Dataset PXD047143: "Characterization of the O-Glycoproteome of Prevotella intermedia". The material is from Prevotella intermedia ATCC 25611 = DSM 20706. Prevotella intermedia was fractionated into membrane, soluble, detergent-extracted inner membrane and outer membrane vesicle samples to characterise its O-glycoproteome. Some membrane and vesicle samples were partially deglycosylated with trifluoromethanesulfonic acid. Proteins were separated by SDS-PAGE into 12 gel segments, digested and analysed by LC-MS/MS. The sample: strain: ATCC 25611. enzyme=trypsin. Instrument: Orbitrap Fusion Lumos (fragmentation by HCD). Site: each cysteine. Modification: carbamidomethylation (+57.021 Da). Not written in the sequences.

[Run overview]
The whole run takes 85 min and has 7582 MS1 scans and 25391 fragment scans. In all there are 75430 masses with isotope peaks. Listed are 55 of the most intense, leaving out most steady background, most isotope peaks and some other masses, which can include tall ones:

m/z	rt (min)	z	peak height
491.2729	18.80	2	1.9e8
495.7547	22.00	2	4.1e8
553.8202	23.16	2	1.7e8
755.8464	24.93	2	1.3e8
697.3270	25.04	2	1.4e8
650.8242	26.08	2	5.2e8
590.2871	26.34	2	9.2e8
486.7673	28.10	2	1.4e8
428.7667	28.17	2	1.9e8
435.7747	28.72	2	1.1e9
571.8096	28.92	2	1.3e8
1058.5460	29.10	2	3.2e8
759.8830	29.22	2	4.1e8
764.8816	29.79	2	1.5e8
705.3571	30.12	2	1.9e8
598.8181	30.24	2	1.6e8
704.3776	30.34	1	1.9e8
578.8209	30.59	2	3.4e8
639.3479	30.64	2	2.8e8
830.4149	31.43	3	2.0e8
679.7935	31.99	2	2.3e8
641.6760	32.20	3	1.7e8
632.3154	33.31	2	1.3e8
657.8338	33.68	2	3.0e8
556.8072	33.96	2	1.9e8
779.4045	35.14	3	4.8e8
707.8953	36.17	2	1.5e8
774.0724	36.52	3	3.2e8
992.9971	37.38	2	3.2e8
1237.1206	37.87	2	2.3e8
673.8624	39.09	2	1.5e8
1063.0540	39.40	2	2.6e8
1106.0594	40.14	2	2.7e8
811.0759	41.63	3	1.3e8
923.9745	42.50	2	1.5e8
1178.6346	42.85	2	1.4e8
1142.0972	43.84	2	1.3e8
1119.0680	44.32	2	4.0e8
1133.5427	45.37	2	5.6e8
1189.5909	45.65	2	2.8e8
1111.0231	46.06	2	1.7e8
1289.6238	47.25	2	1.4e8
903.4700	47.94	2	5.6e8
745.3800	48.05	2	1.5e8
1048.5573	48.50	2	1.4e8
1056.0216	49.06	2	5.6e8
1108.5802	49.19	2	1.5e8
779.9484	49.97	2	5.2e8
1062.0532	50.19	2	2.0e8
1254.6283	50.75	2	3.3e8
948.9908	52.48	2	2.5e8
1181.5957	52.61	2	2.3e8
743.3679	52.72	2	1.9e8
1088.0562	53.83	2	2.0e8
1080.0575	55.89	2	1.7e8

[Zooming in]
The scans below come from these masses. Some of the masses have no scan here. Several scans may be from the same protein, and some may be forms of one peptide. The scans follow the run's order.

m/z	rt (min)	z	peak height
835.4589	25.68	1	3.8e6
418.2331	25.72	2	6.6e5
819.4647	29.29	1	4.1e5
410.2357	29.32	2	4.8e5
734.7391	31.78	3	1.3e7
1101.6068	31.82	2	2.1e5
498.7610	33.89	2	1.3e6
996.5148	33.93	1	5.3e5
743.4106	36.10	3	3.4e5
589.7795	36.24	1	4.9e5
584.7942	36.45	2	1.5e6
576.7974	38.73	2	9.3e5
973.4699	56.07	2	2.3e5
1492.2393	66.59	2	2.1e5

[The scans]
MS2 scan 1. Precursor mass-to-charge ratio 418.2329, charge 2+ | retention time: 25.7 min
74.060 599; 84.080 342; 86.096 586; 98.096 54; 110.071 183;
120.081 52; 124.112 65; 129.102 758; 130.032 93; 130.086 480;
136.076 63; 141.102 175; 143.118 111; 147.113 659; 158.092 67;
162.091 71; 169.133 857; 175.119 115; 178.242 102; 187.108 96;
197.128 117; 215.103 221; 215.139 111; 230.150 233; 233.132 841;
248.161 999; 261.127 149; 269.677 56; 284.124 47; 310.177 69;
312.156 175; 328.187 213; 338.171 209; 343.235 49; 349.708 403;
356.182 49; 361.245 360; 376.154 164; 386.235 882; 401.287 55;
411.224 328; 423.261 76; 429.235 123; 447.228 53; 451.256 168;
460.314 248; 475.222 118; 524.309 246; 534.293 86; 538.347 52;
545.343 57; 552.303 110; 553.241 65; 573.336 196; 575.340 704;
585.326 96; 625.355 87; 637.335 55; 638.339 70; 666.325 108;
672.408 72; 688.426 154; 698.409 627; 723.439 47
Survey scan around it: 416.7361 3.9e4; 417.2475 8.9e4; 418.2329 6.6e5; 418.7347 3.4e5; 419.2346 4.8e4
Ion assignments:
- 147.113: y1
- 248.161: y2
- 361.245: y3
- 460.314: y4
- 575.340: y5
- 688.426: y6
- 261.127: b2
- 376.154: b3
- 475.222: b4
- 129.102: y1-18
- 130.086: y1-17
- 230.150: y2-18
- 343.235: y3-18
- 197.128: b2-64
- 312.156: b3-64
- 411.224: b4-64
- 524.309: b5-64
- 625.355: b6-64
- 233.132: a2
- 447.228: a4
- 386.235: parent-64^2
- 328.187: internal IDV
- 429.235: internal DVIT
- 74.060: Imm-T
- 84.080: Imm-K-17
- 86.096: Imm-L/I
Suggested sequence: M[+15.9949]IDVITK
Reliability: almost certain

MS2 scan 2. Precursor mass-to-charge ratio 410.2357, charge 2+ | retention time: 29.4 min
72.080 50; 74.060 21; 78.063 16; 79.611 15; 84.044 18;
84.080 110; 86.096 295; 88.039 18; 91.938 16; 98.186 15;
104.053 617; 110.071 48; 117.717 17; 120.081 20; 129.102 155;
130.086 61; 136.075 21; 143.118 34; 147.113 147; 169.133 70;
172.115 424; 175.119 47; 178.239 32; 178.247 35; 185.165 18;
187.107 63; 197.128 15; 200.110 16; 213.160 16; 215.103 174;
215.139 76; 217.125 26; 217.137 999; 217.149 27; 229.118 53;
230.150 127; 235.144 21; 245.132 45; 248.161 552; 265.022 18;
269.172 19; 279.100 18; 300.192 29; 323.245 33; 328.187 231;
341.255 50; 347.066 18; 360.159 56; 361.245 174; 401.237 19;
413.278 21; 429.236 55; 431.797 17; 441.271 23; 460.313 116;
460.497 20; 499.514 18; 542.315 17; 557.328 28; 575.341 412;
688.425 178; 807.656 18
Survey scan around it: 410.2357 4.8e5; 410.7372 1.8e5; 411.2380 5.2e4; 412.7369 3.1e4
Compared with scan 1, the neutral mass is about 15.99 Da lighter. The peaks in common include scan 1's y1, y2, y3, y4, y5 and y6. Moved by the same mass: scan 1's b2 to 245.132, b3 to 360.159.
Ion assignments:
- 147.113: y1
- 248.161: y2
- 361.245: y3
- 460.313: y4
- 575.341: y5
- 688.425: y6
- 245.132: b2
- 360.159: b3
- 129.102: y1-18
- 130.086: y1-17
- 230.150: y2-18
- 557.328: y5-18
- 217.137: a2
- 185.165: internal VI-28
- 187.107: internal DV-28
- 197.128: internal IT-18
- 213.160: internal VI
- 215.103: internal DV
- 215.139: internal IT
- 229.118: internal ID
- 328.187: internal IDV
- 429.236: internal DVIT
- 441.271: internal IDVI
- 72.080: Imm-V
- 74.060: Imm-T
- 84.080: Imm-K-17
- 86.096: Imm-L/I
- 88.039: Imm-D
- 104.053: Imm-M
Suggested sequence: MIDVITK
Reliability: almost certain

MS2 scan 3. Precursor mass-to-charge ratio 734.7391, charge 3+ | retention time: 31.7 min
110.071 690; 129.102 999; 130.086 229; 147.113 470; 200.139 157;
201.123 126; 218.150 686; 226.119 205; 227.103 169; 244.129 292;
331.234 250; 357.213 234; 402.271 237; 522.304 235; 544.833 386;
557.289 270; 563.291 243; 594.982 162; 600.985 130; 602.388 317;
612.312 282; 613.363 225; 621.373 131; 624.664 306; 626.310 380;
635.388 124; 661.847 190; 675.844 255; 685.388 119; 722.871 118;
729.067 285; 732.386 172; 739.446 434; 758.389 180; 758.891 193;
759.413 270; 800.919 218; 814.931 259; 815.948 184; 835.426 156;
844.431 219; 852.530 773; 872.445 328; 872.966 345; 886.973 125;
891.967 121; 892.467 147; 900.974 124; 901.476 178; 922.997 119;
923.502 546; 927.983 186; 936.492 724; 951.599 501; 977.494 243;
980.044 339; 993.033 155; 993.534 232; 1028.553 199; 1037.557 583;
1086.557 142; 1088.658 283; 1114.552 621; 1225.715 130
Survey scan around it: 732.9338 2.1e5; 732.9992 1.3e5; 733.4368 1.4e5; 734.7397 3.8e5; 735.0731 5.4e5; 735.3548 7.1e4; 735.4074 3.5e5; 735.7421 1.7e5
Ion assignments:
- 147.113: y1
- 218.150: y2
- 331.234: y3
- 402.271: y4
- 602.388: y6
- 739.446: y7
- 852.530: y8
- 951.599: y9
- 1088.658: y10
- 544.833: y10^2
- 1225.715: y11
- 613.363: y11^2
- 759.413: y13^2
- 923.502: y16^2
- 980.044: y17^2
- 1037.557: y18^2
- 244.129: b2
- 357.213: b3
- 685.388: b6
- 977.494: b8
- 1114.552: b9
- 626.310: b10^2
- 675.844: b11^2
- 732.386: b12^2
- 800.919: b13^2
- 844.431: b14^2
- 900.974: b15^2
- 936.492: b16^2
- 993.033: b17^2
- 1028.553: b18^2
- 129.102: y1-18
- 130.086: y1-17
- 200.139: y2-18
- 201.123: y2-17
- 226.119: b2-18
- 227.103: b2-17
- 835.426: b14-18^2
- 891.967: b15-18^2
- 892.467: b15-17^2
- 927.983: b16-17^2
- 1086.557: a9
- 729.067: parent-17^3
- 110.071: Imm-H
- 901.476: b15^2 13C
- 993.534: b17^2 13C
Suggested sequence: KDITNLYEHHVLHSLAIAK
Reliability: almost certain

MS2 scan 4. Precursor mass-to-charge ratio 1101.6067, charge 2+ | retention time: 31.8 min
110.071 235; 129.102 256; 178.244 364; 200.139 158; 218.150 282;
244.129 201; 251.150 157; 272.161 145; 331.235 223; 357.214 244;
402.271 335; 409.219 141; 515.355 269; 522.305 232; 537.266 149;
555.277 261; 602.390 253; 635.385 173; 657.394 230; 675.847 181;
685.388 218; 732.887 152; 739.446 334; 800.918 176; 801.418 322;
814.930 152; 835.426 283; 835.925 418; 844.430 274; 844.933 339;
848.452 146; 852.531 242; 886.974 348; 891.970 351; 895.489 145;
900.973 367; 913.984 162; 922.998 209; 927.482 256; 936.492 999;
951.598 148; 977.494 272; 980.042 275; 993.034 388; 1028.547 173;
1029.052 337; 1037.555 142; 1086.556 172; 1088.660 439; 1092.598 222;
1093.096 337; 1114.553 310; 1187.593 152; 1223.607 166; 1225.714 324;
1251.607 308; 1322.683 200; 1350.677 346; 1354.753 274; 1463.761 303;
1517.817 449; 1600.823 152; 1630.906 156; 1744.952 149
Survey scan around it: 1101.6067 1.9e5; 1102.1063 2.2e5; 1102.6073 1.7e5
Same neutral mass as scan 3, at another charge and at about the same time. Shared peaks include that scan's y6, y7, y8, y9, y10, y11, y17^2 and y18^2.
Ion assignments:
- 218.150: y2
- 331.235: y3
- 402.271: y4
- 515.355: y5
- 602.390: y6
- 739.446: y7
- 852.531: y8
- 951.598: y9
- 1088.660: y10
- 1225.714: y11
- 1354.753: y12
- 1517.817: y13
- 1630.906: y14
- 1744.952: y15
- 980.042: y17^2
- 1037.555: y18^2
- 244.129: b2
- 357.214: b3
- 685.388: b6
- 848.452: b7
- 977.494: b8
- 1114.553: b9
- 1251.607: b10
- 1350.677: b11
- 675.847: b11^2
- 1463.761: b12
- 1600.823: b13
- 800.918: b13^2
- 844.430: b14^2
- 900.973: b15^2
- 936.492: b16^2
- 993.034: b17^2
- 1028.547: b18^2
- 129.102: y1-18
- 200.139: y2-18
- 1029.052: y18-17^2
- 555.277: b5-17
- 835.426: b14-18^2
- 835.925: b14-17^2
- 891.970: b15-18^2
- 927.482: b16-18^2
- 657.394: a6
- 1086.556: a9
- 1322.683: a11
- 1092.598: parent-18^2
- 1093.096: parent-17^2
- 251.150: internal LH
- 272.161: internal SLA
- 409.219: internal HSLA
- 110.071: Imm-H
- 801.418: b13^2 13C
- 844.933: b14^2 13C
Suggested sequence: KDITNLYEHHVLHSLAIAK
Reliability: almost certain

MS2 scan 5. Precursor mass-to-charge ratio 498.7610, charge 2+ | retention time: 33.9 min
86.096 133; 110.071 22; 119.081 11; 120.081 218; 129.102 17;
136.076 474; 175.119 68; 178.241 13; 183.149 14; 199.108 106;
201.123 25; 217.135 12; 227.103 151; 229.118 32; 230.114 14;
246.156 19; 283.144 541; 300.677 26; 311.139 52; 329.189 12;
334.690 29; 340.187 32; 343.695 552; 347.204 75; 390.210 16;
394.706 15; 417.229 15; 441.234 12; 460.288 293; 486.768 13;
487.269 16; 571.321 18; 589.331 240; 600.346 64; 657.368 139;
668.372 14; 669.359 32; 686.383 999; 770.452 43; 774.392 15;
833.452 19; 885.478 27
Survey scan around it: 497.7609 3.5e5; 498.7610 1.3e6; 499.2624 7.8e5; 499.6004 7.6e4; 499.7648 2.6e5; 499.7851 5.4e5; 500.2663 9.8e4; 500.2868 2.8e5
Ion assignments:
- 175.119: y1
- 246.156: y2
- 347.204: y3
- 460.288: y4
- 589.331: y5
- 686.383: y6
- 343.695: y6^2
- 833.452: y7
- 417.229: y7^2
- 311.139: b2
- 571.321: y5-18
- 668.372: y6-18
- 669.359: y6-17
- 334.690: y6-18^2
- 283.144: a2
- 199.108: internal PE-28
- 227.103: internal PE
- 340.187: internal PEI
- 441.234: internal PEIT
- 86.096: Imm-L/I
- 120.081: Imm-F
- 136.076: Imm-Y
Suggested sequence: YFPEITAR
Reliability: almost certain

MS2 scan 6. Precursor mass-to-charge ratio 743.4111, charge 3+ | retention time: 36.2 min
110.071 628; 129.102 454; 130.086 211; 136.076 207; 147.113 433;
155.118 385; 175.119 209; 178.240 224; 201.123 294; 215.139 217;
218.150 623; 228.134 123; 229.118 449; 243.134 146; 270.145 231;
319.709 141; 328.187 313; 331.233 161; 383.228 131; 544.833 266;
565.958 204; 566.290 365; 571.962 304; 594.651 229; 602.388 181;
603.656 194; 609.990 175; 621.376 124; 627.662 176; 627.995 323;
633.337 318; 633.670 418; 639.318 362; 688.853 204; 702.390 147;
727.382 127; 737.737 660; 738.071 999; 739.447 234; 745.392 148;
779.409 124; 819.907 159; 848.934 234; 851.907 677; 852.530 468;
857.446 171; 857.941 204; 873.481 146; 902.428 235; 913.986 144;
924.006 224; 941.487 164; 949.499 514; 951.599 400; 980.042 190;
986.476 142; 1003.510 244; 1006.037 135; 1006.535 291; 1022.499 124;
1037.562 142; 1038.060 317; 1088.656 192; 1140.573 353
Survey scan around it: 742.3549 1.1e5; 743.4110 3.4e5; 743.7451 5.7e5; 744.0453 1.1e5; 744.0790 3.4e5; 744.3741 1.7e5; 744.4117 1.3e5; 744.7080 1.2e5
Compared with scan 4, the neutral mass is about 26.01 Da heavier. The peaks in common include that scan's y3, y6, y7, y8, y9, y10, y17^2 and y18^2. Moved by the same mass, divided by the ion's charge: scan 4's b2 to 270.145, b3 to 383.228, b8 to 1003.510, b9 to 1140.573, b11^2 to 688.853.
Ion assignments:
- 147.113: y1
- 218.150: y2
- 331.233: y3
- 602.388: y6
- 739.447: y7
- 852.530: y8
- 951.599: y9
- 1088.656: y10
- 544.833: y10^2
- 980.042: y17^2
- 1037.562: y18^2
- 155.118: b1
- 270.145: b2
- 383.228: b3
- 1003.510: b8
- 1140.573: b9
- 639.318: b10^2
- 688.853: b11^2
- 745.392: b12^2
- 857.446: b14^2
- 913.986: b15^2
- 949.499: b16^2
- 1006.037: b17^2
- 129.102: y1-18
- 130.086: y1-17
- 201.123: y2-17
- 986.476: b8-17
- 737.737: parent-17^3
- 215.139: internal IT
- 228.134: internal NL
- 229.118: internal DI
- 110.071: Imm-H
- 136.076: Imm-Y
- 738.071: parent-17^3 13C
- 857.941: b14^2 13C
- 1006.535: b17^2 13C
- 1038.060: y18^2 13C
Suggested sequence: [+26.0157]-KDITNLYEHHVLHSLAIAK
Reliability: highly likely

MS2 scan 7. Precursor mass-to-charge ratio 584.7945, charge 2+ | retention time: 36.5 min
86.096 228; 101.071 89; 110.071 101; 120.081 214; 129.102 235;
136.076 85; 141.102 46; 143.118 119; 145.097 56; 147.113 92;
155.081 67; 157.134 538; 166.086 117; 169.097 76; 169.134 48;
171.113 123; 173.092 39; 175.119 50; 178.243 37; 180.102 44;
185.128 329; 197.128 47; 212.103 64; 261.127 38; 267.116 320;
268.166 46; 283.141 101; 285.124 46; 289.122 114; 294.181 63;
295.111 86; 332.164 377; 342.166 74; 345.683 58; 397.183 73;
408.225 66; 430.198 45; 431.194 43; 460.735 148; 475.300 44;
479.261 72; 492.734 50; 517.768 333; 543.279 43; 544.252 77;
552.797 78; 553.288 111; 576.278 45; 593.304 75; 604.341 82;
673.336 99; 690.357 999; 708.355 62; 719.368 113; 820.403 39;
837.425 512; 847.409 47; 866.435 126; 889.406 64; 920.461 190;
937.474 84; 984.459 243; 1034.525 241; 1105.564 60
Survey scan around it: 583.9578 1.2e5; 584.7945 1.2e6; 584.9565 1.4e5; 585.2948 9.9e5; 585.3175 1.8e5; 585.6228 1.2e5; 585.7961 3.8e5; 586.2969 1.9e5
Ion assignments:
- 147.113: y1
- 294.181: y2
- 408.225: y3
- 479.261: y4
- 593.304: y5
- 690.357: y6
- 345.683: y6^2
- 837.425: y7
- 984.459: y8
- 492.734: y8^2
- 185.128: b2
- 332.164: b3
- 129.102: y1-18
- 673.336: y6-17
- 820.403: y7-17
- 920.461: y8-64
- 460.735: y8-64^2
- 268.166: b3-64
- 157.134: a2
- 552.797: parent-64^2
- 212.103: internal PN
- 261.127: internal IM[+15.9949]
- 267.116: internal M[+15.9949]F-28
- 283.141: internal PNA
- 295.111: internal M[+15.9949]F
- 397.183: internal PNAN
- 544.252: internal PNANF
- 86.096: Imm-L/I
- 120.081: Imm-F
Suggested sequence: AIM[+15.9949]FPNANFK
Reliability: almost certain

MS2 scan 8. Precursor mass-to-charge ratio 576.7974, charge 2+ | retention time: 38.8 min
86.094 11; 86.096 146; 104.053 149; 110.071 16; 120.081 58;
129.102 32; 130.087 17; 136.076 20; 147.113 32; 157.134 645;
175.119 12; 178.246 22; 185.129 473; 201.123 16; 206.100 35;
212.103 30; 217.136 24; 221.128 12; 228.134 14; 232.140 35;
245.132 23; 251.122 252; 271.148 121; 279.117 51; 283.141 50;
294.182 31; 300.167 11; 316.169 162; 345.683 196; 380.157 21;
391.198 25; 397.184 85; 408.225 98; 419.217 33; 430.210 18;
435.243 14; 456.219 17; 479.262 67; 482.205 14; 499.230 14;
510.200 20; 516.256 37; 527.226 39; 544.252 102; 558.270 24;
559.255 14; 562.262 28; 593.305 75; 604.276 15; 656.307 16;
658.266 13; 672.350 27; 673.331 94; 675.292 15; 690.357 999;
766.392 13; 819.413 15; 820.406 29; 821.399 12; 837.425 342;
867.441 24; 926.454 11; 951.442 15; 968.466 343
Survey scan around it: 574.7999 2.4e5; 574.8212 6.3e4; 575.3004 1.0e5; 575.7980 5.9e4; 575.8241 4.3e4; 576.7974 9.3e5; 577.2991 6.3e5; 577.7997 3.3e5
Relative to scan 7, this peptide measures about 15.99 Da lighter. Shared peaks include that scan's y1, y2, y3, y4, y5, y6, y6^2 and y7. Moved by the same mass: scan 7's b3 to 316.169, y8 to 968.466.
Ion assignments:
- 147.113: y1
- 294.182: y2
- 408.225: y3
- 479.262: y4
- 593.305: y5
- 690.357: y6
- 345.683: y6^2
- 837.425: y7
- 419.217: y7^2
- 968.466: y8
- 185.129: b2
- 316.169: b3
- 129.102: y1-18
- 130.087: y1-17
- 391.198: y3-17
- 673.331: y6-17
- 820.406: y7-17
- 951.442: y8-17
- 157.134: a2
- 212.103: internal PN
- 217.136: internal IM-28
- 245.132: internal IM
- 251.122: internal MF-28
- 279.117: internal MF
- 283.141: internal PNA
- 397.184: internal PNAN
- 430.210: internal FPNA
- 544.252: internal PNANF
- 86.096: Imm-L/I
- 104.053: Imm-M
- 120.081: Imm-F
Suggested sequence: AIMFPNANFK
Reliability: almost certain

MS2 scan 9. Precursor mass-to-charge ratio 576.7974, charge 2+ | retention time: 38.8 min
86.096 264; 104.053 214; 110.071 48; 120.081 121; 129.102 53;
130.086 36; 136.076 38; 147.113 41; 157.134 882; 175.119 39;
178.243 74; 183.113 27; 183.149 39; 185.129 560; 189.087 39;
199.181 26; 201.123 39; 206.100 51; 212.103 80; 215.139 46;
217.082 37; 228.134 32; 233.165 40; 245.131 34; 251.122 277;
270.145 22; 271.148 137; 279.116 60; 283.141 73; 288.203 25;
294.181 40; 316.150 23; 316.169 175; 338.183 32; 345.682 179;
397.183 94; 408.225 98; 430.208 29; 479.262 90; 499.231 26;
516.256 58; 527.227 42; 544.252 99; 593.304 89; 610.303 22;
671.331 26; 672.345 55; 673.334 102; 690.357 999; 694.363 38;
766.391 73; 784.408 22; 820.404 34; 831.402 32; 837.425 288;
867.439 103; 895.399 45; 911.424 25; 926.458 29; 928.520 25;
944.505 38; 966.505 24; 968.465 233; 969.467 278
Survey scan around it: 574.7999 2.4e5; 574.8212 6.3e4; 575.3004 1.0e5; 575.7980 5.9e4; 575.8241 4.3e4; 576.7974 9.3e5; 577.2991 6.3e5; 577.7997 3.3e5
Same precursor as scan 8 and at about the same time. Shared peaks include that scan's y2, y3, y4, y5, y6, y6^2, y7 and y8.
Ion assignments:
- 147.113: y1
- 294.181: y2
- 408.225: y3
- 479.262: y4
- 593.304: y5
- 690.357: y6
- 345.682: y6^2
- 837.425: y7
- 968.465: y8
- 185.129: b2
- 316.169: b3
- 129.102: y1-18
- 130.086: y1-17
- 673.334: y6-17
- 820.404: y7-17
- 157.134: a2
- 212.103: internal PN
- 245.131: internal IM
- 251.122: internal MF-28
- 279.116: internal MF
- 283.141: internal PNA
- 397.183: internal PNAN
- 430.208: internal FPNA
- 544.252: internal PNANF
- 86.096: Imm-L/I
- 104.053: Imm-M
- 120.081: Imm-F
- 969.467: y8 13C
Suggested sequence: AIMFPNANFK
Reliability: almost certain

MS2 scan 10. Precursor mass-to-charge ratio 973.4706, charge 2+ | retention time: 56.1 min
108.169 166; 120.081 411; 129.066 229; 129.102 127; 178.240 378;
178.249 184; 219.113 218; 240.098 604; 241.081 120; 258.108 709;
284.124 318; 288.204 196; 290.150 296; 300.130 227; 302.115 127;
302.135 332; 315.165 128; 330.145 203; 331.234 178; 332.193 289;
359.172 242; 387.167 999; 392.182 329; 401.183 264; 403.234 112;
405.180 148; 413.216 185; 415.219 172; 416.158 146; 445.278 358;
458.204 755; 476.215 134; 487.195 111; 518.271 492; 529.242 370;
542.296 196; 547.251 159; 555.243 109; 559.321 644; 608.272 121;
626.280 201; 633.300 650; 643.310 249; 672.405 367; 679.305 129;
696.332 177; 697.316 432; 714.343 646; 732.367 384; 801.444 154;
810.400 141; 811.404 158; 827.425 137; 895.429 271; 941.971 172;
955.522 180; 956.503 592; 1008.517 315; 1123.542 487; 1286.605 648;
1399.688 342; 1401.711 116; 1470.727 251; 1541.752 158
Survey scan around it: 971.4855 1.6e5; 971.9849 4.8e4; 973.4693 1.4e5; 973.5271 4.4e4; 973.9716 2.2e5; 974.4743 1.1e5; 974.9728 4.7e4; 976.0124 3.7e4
Ion assignments:
- 332.193: y3
- 518.271: y4
- 633.300: y5
- 732.367: y6
- 895.429: y7
- 1008.517: y8
- 1123.542: y9
- 1286.605: y10
- 1399.688: y11
- 1470.727: y12
- 1541.752: y13
- 258.108: b2
- 405.180: b3
- 476.215: b4
- 547.251: b5
- 129.102: y1-18
- 315.165: y3-17
- 240.098: b2-18
- 241.081: b2-17
- 387.167: b3-18
- 458.204: b4-18
- 529.242: b5-18
- 643.310: b6-17
- 219.113: internal FA
- 290.150: internal FAA
- 302.115: internal DW
- 392.182: internal LYD
- 401.183: internal VDW
- 403.234: internal FAAL
- 416.158: internal DWN
- 487.195: internal DWNA
- 555.243: internal YDLY
- 120.081: Imm-F
Suggested sequence: EQFAALYDLYVDWNAK
Reliability: almost certain

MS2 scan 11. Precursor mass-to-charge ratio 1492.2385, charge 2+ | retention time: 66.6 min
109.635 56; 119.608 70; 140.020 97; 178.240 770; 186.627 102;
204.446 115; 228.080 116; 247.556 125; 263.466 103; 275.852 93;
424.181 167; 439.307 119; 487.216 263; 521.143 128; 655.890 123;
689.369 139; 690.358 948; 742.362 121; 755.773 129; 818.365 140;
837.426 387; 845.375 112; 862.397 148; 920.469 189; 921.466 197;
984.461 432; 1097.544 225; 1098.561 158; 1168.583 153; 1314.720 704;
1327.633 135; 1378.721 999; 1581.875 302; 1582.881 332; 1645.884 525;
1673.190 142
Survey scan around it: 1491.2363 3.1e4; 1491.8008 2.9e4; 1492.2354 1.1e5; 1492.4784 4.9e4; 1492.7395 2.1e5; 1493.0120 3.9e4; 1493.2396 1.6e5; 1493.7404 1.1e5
Relative to scan 7, the neutral mass is about 1814.89 Da heavier. Recurring here: scan 7's y6, y7 and y8.
Ion assignments:
- 690.358: y6
- 837.426: y7
- 984.461: y8
- 1097.544: y9
- 1168.583: y10
- 1378.721: y12
- 1645.884: y15
- 487.216: b5
- 862.397: b8
- 920.469: y8-64
- 1314.720: y12-64
- 1581.875: y15-64
- 845.375: b8-17
- 689.369: internal PLAIM[+15.9949]F
- 921.466: y8-64 13C
- 1582.881: y15-64 13C
Suggested sequence: DGTNVLDFGTGGGFPGIPLAIM[+15.9949]FPNANFK
Reliability: highly likely

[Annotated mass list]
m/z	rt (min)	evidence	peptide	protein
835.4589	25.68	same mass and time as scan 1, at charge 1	M[+15.9949]IDVITK	rsmG
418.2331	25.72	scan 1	M[+15.9949]IDVITK	rsmG
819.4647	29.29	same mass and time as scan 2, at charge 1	MIDVITK	rsmG
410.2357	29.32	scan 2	MIDVITK	rsmG
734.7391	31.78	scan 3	KDITNLYEHHVLHSLAIAK	rsmG
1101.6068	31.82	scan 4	KDITNLYEHHVLHSLAIAK	rsmG
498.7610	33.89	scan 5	YFPEITAR	a variant or close relative of rsmG
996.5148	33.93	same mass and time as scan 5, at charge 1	YFPEITAR	a variant or close relative of rsmG
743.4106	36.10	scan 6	[+26.0157]-KDITNLYEHHVLHSLAIAK	rsmG
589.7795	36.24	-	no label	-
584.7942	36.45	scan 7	AIM[+15.9949]FPNANFK	rsmG
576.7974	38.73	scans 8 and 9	AIMFPNANFK	rsmG
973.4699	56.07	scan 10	EQFAALYDLYVDWNAK	rsmG
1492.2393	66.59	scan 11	DGTNVLDFGTGGGFPGIPLAIM[+15.9949]FPNANFK	rsmG

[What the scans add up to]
- Scans 1, 2, 3, 4, 5, 6, 7, 8, 9, 10 and 11: 6 peptides of Ribosomal RNA small subunit methyltransferase G (rsmG, A0A1P8JP14) or of its close relatives.